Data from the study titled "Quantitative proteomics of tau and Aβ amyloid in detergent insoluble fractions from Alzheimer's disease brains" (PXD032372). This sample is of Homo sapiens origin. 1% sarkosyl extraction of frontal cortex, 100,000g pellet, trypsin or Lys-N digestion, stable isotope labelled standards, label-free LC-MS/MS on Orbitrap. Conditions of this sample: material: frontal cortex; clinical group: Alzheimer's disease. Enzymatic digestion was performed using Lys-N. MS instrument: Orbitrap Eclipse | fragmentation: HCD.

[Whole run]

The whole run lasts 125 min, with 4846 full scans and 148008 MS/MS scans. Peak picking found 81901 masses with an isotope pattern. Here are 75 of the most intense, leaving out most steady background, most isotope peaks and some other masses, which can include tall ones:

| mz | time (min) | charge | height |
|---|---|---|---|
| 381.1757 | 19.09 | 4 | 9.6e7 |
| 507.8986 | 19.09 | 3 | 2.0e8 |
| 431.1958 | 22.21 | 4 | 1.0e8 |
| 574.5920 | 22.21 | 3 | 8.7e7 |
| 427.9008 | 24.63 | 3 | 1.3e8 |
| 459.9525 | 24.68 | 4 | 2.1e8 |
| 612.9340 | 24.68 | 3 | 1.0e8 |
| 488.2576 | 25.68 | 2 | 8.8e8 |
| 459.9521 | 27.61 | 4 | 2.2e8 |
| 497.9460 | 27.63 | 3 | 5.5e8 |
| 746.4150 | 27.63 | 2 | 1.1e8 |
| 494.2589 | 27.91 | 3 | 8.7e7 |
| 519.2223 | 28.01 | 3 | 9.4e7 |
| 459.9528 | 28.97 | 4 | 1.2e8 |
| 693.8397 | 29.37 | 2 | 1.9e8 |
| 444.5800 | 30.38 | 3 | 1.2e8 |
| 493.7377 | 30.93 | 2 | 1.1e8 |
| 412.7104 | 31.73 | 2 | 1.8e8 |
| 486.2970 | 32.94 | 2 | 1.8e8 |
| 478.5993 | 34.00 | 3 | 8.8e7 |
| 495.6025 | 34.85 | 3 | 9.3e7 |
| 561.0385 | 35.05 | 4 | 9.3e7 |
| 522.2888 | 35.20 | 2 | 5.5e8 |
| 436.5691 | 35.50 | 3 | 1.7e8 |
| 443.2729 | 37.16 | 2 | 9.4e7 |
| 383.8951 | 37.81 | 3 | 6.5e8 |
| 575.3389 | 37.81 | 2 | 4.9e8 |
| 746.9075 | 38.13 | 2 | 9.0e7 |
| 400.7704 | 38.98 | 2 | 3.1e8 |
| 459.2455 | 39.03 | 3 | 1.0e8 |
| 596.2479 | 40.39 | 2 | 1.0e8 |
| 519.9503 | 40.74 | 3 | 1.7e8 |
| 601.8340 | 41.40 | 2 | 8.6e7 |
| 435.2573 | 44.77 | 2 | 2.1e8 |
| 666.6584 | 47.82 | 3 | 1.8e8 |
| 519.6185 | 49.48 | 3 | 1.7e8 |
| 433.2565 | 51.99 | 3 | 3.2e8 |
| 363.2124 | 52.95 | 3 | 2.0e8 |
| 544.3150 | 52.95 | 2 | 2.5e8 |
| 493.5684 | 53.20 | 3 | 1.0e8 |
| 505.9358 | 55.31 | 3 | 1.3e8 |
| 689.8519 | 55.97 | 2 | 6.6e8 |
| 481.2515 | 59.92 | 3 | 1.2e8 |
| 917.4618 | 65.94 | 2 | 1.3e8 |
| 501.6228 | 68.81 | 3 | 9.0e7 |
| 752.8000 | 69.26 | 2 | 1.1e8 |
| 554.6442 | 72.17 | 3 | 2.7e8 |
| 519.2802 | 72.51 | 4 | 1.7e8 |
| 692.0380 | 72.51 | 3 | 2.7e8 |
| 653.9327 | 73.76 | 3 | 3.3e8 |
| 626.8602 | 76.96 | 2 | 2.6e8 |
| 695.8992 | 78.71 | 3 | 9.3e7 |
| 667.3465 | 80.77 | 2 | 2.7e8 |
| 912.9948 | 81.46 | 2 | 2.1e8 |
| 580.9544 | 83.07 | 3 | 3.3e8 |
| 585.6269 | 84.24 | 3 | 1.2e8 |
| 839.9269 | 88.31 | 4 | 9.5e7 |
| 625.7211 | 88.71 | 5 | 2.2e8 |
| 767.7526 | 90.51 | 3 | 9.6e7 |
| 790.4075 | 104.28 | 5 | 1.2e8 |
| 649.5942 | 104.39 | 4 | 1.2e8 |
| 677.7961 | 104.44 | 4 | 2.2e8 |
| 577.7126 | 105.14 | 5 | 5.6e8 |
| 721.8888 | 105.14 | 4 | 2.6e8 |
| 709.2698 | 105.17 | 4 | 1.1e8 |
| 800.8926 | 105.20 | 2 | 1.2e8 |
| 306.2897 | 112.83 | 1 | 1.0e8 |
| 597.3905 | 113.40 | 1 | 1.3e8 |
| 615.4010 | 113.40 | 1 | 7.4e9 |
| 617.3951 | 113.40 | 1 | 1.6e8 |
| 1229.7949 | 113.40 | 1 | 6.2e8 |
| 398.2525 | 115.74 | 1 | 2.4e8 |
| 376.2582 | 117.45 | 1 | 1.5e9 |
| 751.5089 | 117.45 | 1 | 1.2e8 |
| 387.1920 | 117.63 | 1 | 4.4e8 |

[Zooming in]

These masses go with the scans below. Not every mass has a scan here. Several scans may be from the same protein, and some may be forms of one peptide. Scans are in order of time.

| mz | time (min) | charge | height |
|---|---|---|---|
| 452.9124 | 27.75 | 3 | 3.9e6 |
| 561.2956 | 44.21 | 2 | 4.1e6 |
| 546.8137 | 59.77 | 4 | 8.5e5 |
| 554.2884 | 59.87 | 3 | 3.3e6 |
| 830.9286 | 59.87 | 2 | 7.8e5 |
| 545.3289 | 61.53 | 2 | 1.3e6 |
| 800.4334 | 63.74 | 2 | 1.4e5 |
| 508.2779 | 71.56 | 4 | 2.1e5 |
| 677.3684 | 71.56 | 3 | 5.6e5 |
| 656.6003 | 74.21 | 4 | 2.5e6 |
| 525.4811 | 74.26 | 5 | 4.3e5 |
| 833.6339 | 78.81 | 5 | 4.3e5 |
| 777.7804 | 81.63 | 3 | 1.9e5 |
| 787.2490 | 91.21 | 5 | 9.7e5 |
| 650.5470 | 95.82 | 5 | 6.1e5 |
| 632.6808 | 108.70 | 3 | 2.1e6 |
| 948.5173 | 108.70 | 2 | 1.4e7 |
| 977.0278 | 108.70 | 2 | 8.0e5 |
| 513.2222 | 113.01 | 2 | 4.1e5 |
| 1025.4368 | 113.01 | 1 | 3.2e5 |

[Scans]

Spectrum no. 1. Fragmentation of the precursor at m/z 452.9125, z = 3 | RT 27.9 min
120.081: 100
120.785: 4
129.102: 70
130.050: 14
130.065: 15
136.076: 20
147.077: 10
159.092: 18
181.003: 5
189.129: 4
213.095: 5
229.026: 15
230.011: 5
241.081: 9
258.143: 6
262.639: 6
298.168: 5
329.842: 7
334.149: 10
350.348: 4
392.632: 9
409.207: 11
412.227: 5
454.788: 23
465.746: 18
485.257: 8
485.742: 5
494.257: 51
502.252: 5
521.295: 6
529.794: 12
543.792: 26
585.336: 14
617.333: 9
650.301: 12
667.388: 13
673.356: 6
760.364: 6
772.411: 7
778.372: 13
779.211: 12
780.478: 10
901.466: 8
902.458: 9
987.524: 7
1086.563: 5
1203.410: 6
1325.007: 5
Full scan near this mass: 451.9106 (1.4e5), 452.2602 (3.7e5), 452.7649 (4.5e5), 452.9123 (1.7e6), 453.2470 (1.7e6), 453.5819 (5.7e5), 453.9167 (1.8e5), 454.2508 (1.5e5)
Peak labels: none
Possible peptides: not identified

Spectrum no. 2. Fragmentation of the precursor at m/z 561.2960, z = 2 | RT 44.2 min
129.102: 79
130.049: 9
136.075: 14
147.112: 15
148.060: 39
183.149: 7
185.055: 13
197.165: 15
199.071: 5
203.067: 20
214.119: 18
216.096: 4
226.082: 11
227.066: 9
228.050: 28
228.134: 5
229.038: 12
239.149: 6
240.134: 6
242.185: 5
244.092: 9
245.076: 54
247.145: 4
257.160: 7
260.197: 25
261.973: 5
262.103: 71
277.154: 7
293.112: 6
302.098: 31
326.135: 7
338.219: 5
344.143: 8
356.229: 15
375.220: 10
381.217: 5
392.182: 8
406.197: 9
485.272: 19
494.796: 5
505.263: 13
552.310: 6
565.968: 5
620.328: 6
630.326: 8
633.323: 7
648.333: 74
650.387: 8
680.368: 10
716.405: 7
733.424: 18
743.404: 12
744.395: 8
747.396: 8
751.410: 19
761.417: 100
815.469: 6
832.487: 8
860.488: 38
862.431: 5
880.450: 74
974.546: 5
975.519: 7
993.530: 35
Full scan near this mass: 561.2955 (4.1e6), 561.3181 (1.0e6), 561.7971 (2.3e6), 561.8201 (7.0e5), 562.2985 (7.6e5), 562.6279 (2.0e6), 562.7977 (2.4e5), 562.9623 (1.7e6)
Peak labels: y1 = 148.060, y2 = 262.103, b2 = 257.160, b3 = 356.229, b4 = 485.272, b5 = 648.333, b6 = 761.417, b6(2+) = 381.217, b7 = 860.488, y1-18 = 130.049, y2-18 = 244.092, y2-17 = 245.076, y3-17 = 344.143, b2-18 = 239.149, b2-17 = 240.134, b3-18 = 338.219, b5-18 = 630.326, b6-18 = 743.404, b6-17 = 744.395, a6 = 733.424, a7 = 832.487, int VN = 214.119, int QV = 228.134, int YL = 277.154, int EY = 293.112, int VEY = 392.182, int EYL = 406.197, int VEYL = 505.263, imm(Y) = 136.075
Possible peptides:
* KQVEYLVNE, probability 99%
Another precursor seems to contribute: KIEAFRASLS/2 at m/z 561.32, with b2 = 242.185, y6 = 680.368, y7 = 751.410, y8 = 880.450, y9 = 993.530

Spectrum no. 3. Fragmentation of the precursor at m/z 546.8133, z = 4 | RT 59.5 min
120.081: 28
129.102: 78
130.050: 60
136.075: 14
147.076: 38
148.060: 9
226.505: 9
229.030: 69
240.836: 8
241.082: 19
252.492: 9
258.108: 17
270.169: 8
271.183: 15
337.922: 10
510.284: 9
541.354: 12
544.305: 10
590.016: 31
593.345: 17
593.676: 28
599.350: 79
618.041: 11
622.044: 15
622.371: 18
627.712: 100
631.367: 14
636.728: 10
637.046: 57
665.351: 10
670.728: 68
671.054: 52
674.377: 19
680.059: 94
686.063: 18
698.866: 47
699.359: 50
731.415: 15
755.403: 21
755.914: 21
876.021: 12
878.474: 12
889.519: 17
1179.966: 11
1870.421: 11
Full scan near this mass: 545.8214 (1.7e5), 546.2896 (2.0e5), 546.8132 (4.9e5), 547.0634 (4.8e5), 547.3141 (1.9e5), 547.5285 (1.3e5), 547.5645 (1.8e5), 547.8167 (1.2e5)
Peak labels: none
Possible peptides: none found

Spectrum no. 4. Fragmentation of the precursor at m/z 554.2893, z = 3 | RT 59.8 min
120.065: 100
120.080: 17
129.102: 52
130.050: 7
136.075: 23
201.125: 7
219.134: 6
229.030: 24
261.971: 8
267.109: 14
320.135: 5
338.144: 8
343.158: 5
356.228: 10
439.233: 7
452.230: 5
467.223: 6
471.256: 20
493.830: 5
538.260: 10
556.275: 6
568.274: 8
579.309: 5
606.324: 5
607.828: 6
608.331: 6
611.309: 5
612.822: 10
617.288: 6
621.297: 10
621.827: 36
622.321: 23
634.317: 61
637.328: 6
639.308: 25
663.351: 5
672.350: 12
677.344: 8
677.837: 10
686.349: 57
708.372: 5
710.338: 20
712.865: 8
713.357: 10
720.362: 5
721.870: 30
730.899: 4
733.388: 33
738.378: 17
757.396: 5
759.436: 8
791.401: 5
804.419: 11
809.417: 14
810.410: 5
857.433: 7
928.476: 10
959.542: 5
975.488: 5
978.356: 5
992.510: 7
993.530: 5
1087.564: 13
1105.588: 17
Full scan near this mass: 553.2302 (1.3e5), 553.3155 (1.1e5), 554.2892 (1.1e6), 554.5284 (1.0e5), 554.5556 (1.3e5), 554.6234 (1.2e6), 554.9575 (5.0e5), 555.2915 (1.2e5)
Peak labels: y1 = 120.065, y2 = 219.134, y5 = 556.275, y8 = 857.433, y9 = 928.476, b3 = 356.228, b4 = 471.256, b5 = 634.317, b6 = 733.388, b7 = 804.419, b9 = 992.510, b10 = 1105.588, b11(2+) = 621.827, b12(2+) = 686.349, b13(2+) = 721.870, y2-18 = 201.125, y5-18 = 538.260, y7-18 = 738.378, b5-17 = 617.288, b9-17 = 975.488, b10-18 = 1087.564, b11-18(2+) = 612.822, b12-18(2+) = 677.344, b12-17(2+) = 677.837, b13-18(2+) = 712.865, b13-17(2+) = 713.357, a5 = 606.324, int HE = 267.109, int HEA-18 = 320.135, int HEA = 338.144, int NLD = 343.158, int TSIH = 439.233, int SIHE = 467.223, imm(Y) = 136.075
Possible peptides:
* KNLDYVATSIHEAVT, probability 99%

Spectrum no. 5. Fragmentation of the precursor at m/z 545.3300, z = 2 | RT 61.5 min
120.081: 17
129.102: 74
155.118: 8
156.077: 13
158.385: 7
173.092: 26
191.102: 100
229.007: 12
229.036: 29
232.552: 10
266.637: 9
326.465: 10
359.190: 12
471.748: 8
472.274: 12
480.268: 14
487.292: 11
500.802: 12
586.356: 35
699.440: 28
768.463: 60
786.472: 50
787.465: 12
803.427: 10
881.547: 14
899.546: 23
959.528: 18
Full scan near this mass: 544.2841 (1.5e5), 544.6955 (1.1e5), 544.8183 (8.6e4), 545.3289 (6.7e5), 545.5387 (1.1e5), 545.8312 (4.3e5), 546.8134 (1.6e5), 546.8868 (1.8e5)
Peak labels: y2 = 191.102, b5 = 487.292, b6 = 586.356, b7 = 699.440, b8 = 786.472, b9 = 899.546, b10(2+) = 500.802, y2-18 = 173.092, b8-18 = 768.463, b9-18 = 881.547, int VSTA = 359.190
Possible peptides:
* KVSTAVLSITA, probability 99%

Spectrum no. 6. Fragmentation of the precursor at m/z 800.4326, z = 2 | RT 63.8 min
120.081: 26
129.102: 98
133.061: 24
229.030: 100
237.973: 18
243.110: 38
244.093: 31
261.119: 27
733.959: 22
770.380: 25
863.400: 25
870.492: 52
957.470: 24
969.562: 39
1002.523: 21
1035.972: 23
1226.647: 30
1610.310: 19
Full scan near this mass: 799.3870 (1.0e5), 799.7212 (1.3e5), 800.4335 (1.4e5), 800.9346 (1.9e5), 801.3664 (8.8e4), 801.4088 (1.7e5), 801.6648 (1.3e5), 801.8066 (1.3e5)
Peak labels: y1 = 133.061, y2 = 261.119, b8 = 870.492, b9 = 969.562, y2-18 = 243.110, y2-17 = 244.093
Possible peptides:
* KIIEGTEVVQEIQN, probability 90%

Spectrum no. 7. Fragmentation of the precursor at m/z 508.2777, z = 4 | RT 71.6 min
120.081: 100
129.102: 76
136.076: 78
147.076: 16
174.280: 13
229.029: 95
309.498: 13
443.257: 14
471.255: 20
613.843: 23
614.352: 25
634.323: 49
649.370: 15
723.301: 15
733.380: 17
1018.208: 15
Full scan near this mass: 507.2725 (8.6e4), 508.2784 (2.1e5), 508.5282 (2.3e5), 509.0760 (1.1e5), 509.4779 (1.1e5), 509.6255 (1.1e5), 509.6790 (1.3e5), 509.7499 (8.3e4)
Against scan 4, this peptide measures about 369.24 Da heavier. Recurring here: that scan's b4, b5 and b6.
Peak labels: y1 = 147.076, y11(2+) = 613.843, y12(2+) = 649.370, b4 = 471.255, b5 = 634.323, b6 = 733.380, imm(Y) = 136.076
Possible peptides:
* KNLDYVATSIHEAVTKIQ, probability 90%

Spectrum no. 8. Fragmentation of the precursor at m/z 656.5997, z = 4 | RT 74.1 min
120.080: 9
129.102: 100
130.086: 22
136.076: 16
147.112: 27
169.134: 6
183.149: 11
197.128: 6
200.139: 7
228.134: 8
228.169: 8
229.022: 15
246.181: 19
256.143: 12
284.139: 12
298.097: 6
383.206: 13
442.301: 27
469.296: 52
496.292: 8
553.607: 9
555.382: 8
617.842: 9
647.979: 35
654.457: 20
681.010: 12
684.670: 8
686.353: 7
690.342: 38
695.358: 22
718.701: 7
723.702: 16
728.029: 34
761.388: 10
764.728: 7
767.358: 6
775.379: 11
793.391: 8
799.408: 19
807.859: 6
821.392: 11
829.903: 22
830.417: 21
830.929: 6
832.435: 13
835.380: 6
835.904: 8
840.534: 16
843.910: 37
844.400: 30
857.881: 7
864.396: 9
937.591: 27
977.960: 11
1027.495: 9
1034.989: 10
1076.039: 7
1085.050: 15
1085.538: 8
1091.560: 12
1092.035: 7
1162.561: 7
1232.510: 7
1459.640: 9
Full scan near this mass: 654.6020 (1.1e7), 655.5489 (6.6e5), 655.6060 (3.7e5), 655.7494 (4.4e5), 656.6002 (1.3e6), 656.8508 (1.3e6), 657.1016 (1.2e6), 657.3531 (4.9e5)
Peak labels: y1 = 147.112, y2 = 246.181, y4 = 442.301, y5 = 555.382, y6 = 654.457, y7 = 840.534, y8 = 937.591, y8(2+) = 469.296, y10(2+) = 617.842, y19(2+) = 1085.050, y19(3+) = 723.702, y20(3+) = 761.388, y21(3+) = 799.408, y22(3+) = 832.435, b2 = 228.169, b13(2+) = 695.358, b14(2+) = 775.379, b15(2+) = 843.910, b18(2+) = 1034.989, b18(3+) = 690.342, b19(2+) = 1091.560, b19(3+) = 728.029, y1-18 = 129.102, y1-17 = 130.086, y19-18(2+) = 1076.039, b13-18(2+) = 686.353, b15-17(2+) = 835.380, int PV-28 = 169.134, int PV = 197.128, int NL-28 = 200.139, int NL = 228.134, int PW-28 = 256.143, int PW = 284.139, int C[Carbamidomethyl]H = 298.097, int PWV = 383.206, int PWVL = 496.292, imm(Y) = 136.076
Possible peptides:
* KVNLGVGAYRTDDC[Carbamidomethyl]HPWVLPVVK, probability 99%

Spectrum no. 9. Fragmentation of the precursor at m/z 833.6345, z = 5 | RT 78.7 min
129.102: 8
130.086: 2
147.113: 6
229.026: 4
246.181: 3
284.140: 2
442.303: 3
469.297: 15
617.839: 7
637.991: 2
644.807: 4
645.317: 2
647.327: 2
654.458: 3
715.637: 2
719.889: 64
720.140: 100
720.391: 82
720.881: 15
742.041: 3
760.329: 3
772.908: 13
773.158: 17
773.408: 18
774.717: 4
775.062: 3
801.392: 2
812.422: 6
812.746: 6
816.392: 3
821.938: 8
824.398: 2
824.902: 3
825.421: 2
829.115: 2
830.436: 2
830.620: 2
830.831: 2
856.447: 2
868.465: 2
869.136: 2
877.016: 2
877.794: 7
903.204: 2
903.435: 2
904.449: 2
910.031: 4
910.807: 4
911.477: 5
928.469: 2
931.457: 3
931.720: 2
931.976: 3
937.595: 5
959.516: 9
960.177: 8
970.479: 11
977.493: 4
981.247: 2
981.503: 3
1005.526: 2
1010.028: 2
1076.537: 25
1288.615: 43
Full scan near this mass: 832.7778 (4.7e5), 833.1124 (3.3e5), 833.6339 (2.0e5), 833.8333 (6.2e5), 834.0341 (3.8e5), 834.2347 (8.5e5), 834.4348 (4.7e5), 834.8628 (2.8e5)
Compared with scan 8, this peptide measures about 1540.77 Da heavier. The peaks in common include that scan's y1, y2, y4, y6, y8, y8(2+) and y10(2+).
Peak labels: y1 = 147.113, y2 = 246.181, y4 = 442.303, y6 = 654.458, y8 = 937.595, y8(2+) = 469.297, y10(2+) = 617.839, y25(3+) = 959.516, b9 = 1076.537, b11 = 1288.615, b11(2+) = 644.807, b26(3+) = 977.493, y1-18 = 129.102, y1-17 = 130.086
Possible peptides:
* KLTADFREDPDPRKVNLGVGAYRTDDC[Carbamidomethyl]HPWVLPVVK, probability 60%

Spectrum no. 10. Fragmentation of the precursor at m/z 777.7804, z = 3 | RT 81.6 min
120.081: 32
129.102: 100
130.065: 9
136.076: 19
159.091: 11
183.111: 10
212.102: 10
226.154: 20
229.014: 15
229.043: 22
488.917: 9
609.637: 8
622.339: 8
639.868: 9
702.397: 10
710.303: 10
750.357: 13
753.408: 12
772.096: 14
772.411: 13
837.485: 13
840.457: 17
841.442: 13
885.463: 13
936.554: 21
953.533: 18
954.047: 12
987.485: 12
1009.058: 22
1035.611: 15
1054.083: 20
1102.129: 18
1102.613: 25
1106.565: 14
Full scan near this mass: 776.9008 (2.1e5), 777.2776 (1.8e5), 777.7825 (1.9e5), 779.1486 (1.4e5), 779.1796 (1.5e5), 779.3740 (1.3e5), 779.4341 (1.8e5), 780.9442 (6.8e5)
Peak labels: y7 = 837.485, y8 = 936.554, y9 = 1035.611, y11(2+) = 639.868, y15(2+) = 840.457, y17(2+) = 953.533, y20(2+) = 1102.129, b2 = 226.154, parent-17(3+) = 772.096, imm(F) = 120.081
Possible peptides:
* KPTVIISQEGDKVVIRTLSTF, probability 90%

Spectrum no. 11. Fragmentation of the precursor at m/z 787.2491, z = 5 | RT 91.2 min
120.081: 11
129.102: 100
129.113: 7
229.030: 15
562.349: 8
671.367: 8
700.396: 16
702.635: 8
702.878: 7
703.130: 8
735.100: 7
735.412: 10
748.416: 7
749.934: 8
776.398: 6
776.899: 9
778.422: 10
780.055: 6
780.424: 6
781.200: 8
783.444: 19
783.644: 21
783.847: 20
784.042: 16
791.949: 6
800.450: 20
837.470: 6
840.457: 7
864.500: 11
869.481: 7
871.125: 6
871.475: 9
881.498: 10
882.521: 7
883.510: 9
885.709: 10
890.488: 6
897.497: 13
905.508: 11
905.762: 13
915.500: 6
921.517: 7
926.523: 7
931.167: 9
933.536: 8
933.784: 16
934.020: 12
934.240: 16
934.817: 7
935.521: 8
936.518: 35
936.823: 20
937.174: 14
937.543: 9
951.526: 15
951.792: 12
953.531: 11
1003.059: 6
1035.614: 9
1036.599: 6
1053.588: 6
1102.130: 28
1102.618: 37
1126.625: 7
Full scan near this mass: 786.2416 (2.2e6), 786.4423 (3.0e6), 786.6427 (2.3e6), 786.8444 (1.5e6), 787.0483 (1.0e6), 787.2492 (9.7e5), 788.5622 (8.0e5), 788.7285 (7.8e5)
Peak labels: y7 = 837.470, y9 = 1035.614, y15(2+) = 840.457, y17(2+) = 953.531, y18(2+) = 1003.059, y19(2+) = 1053.588, y20(2+) = 1102.130, b14(2+) = 700.396, b15(2+) = 749.934, b16(2+) = 800.450, b17(2+) = 864.500, b16-17(2+) = 791.949, parent-17(5+) = 783.444, imm(F) = 120.081, imm(R) = 129.113, parent-17(5+) M+1 = 783.644, parent-17(5+) M+2 = 783.847, parent-17(5+) M+3 = 784.042
Possible peptides:
* KALGVGFATRQVGNVTKPTVIISQEGDKVVIRTLSTF selected as M+2, probability 90%

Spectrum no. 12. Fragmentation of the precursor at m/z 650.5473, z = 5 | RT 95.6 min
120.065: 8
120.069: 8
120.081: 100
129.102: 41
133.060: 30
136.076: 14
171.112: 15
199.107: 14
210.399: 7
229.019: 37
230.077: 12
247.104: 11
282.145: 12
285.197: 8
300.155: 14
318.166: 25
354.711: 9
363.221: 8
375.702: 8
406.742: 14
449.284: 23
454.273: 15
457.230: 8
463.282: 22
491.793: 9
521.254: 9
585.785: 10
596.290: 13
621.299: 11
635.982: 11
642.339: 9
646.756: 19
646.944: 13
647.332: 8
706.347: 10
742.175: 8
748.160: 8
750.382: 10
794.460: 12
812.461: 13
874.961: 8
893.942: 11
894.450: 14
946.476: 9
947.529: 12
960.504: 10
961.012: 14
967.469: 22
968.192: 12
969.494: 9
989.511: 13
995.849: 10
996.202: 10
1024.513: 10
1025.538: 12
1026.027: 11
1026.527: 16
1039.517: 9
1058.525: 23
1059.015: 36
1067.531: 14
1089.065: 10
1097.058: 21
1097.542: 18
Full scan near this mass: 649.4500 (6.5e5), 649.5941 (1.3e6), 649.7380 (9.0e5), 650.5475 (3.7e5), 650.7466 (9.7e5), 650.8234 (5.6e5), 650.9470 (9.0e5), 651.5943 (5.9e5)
Peak labels: y1 = 133.060, y2 = 247.104, y18(2+) = 1026.527, b7(2+) = 363.221, b8 = 812.461, b8(2+) = 406.742, b9(2+) = 463.282, b10(2+) = 491.793, b20(2+) = 947.529, b24(3+) = 794.460, y2-17 = 230.077, y10-17(2+) = 596.290, y20-17(2+) = 1097.058, b7-17(2+) = 354.711, b9-18(2+) = 454.273, parent-18(5+) = 646.944, imm(F) = 120.081, imm(Y) = 136.076
Possible peptides:
* KRVGGVQSLGGTGALRIGADFLARWYNGTNN, probability 90%

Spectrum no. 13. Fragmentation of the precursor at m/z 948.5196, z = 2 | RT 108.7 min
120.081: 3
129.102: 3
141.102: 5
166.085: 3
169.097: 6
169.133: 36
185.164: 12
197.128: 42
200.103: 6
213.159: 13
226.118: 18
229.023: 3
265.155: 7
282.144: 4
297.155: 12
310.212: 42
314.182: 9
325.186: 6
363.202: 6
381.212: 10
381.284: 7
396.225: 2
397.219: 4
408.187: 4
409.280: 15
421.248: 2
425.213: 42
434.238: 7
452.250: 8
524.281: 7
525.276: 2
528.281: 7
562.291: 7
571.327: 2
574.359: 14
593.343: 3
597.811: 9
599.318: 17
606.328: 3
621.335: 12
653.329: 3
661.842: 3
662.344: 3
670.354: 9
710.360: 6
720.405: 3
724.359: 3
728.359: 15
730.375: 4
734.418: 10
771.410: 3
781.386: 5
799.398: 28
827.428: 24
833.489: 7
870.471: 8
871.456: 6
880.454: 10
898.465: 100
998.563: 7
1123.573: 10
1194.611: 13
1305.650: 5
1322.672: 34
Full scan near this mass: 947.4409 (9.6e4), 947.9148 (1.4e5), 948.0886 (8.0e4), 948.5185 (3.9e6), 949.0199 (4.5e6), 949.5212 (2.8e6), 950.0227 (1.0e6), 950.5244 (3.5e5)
Peak labels: y1 = 166.085, y2 = 265.155, y5 = 574.359, y9 = 998.563, b2 = 169.097, b5 = 452.250, b6 = 599.318, b7 = 670.354, b8 = 799.398, b9 = 898.465, b11 = 1123.573, b12 = 1194.611, b13 = 1322.672, b5-18 = 434.238, b8-18 = 781.386, b9-18 = 880.454, b13-17 = 1305.650, a2 = 141.102, a6 = 571.327, a9 = 870.471, int PPS = 282.144, int PQA = 297.155, int PVL = 310.212, int VPQ = 325.186, int PPSV = 381.212, int VPQA = 396.225, int PVLV = 409.280, int PQAQ = 425.213, int PPSVF = 528.281, int PQAQPV = 621.335, imm(F) = 120.081
Possible peptides:
* APPSVFAEVPQAQPVLVF, probability 98%

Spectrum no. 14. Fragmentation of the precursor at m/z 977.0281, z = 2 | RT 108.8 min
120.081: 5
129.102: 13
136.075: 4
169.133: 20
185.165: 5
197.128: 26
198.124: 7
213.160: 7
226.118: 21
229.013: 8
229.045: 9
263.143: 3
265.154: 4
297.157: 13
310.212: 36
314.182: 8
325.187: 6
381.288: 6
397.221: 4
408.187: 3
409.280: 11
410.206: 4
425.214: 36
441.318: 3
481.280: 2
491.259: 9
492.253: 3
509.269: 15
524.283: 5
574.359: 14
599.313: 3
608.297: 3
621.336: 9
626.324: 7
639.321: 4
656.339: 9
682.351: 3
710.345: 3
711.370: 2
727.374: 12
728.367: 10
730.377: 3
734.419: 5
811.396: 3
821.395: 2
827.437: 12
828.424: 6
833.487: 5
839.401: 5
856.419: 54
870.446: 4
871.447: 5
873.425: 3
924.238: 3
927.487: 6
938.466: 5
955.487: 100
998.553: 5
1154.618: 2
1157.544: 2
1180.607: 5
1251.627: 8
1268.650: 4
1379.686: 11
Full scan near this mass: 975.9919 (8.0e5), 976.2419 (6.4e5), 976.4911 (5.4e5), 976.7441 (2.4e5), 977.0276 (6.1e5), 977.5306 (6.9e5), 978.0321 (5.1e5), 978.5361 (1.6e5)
Compared with scan 13, this peptide measures about 57.02 Da heavier. The peaks in common include that scan's y2, y5 and y9. Moved by the same mass: that scan's b2 to 226.118, b5 to 509.269, b6 to 656.339, b7 to 727.374, b8 to 856.419.
Peak labels: y2 = 265.154, y5 = 574.359, y9 = 998.553, b2 = 226.118, b4 = 410.206, b5 = 509.269, b6 = 656.339, b7 = 727.374, b8 = 856.419, b9 = 955.487, b11 = 1180.607, b12 = 1251.627, b13 = 1379.686, b5-18 = 491.259, a2 = 198.124, a8 = 828.424, a9 = 927.487, int VP-28 = 169.133, int VL-28 = 185.165, int VP = 197.128, int VL = 213.160, int PQA = 297.157, int PVL = 310.212, int VPQ = 325.187, int PVLV = 409.280, int PQAQ = 425.214, int PQAQPV = 621.336, imm(F) = 120.081
Possible peptides:
* [Carbamidomethyl]-APPSVFAEVPQAQPVLVF, probability 70%

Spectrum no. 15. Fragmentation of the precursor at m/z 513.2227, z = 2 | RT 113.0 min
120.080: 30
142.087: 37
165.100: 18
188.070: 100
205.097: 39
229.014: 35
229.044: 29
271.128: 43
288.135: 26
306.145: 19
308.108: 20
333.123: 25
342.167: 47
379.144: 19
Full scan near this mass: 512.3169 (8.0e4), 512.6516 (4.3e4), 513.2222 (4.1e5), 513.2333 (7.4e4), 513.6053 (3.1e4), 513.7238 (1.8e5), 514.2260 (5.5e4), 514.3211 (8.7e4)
Peak labels: y1 = 205.097, y2 = 306.145, b1 = 142.087, b2 = 271.128, b3 = 342.167, y2-18 = 288.135, int FC[Carbamidomethyl] = 308.108, int C[Carbamidomethyl]AT = 333.123, int AFC[Carbamidomethyl] = 379.144, imm(F) = 120.080
Possible peptides:
* [Acetyl]-VEAFC[Carbamidomethyl]ATW, probability 99%

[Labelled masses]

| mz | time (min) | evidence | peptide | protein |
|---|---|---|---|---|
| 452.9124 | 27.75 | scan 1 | not assigned | - |
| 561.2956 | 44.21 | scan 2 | KQVEYLVNE | GOT1 |
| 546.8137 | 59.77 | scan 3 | not assigned | - |
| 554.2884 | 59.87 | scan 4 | KNLDYVATSIHEAVT | GOT1 |
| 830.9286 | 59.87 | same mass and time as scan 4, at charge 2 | KNLDYVATSIHEAVT | GOT1 |
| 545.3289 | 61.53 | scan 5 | KVSTAVLSITA | PSMD1 |
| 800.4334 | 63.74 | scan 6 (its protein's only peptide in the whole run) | KIIEGTEVVQEIQN | PIK3R4 (rests on one peptide) |
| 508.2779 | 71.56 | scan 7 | KNLDYVATSIHEAVTKIQ | GOT1 |
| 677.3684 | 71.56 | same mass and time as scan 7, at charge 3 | KNLDYVATSIHEAVTKIQ | GOT1 |
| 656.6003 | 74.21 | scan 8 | KVNLGVGAYRTDDC[Carbamidomethyl]HPWVLPVVK | GOT1 |
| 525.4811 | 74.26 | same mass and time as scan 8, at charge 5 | KVNLGVGAYRTDDC[Carbamidomethyl]HPWVLPVVK | GOT1 |
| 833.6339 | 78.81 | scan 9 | KLTADFREDPDPRKVNLGVGAYRTDDC[Carbamidomethyl]HPWVLPVVK (uncertain) | GOT1, if the peptide is right |
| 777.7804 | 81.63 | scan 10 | KPTVIISQEGDKVVIRTLSTF | FABP7 |
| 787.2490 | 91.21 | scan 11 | KALGVGFATRQVGNVTKPTVIISQEGDKVVIRTLSTF selected as M+2 | FABP7 |
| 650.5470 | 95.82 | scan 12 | KRVGGVQSLGGTGALRIGADFLARWYNGTNN | GOT1 |
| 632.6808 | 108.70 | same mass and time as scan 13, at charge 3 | APPSVFAEVPQAQPVLVF | GOT1 |
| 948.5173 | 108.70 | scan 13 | APPSVFAEVPQAQPVLVF | GOT1 |
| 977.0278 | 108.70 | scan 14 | [Carbamidomethyl]-APPSVFAEVPQAQPVLVF (uncertain) | GOT1, if the peptide is right |
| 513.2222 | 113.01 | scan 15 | [Acetyl]-VEAFC[Carbamidomethyl]ATW | FABP7 |
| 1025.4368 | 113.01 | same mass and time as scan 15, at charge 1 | [Acetyl]-VEAFC[Carbamidomethyl]ATW | FABP7 |

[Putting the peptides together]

- Scans 2, 4, 7, 8, 12 and 13: 6 peptides of Aspartate aminotransferase, cytoplasmic (GOT1, P17174). These scans cover residues 2-19, 33-55, 99-129, 369-377 and 396-413 of its 413 residues. Scans 9 and 14 may belong here too.
- Scans 10, 11 and 15: 3 peptides of Fatty acid-binding protein, brain (FABP7, O15540). These scans cover residues 2-9 and 22-58 of its 132 residues.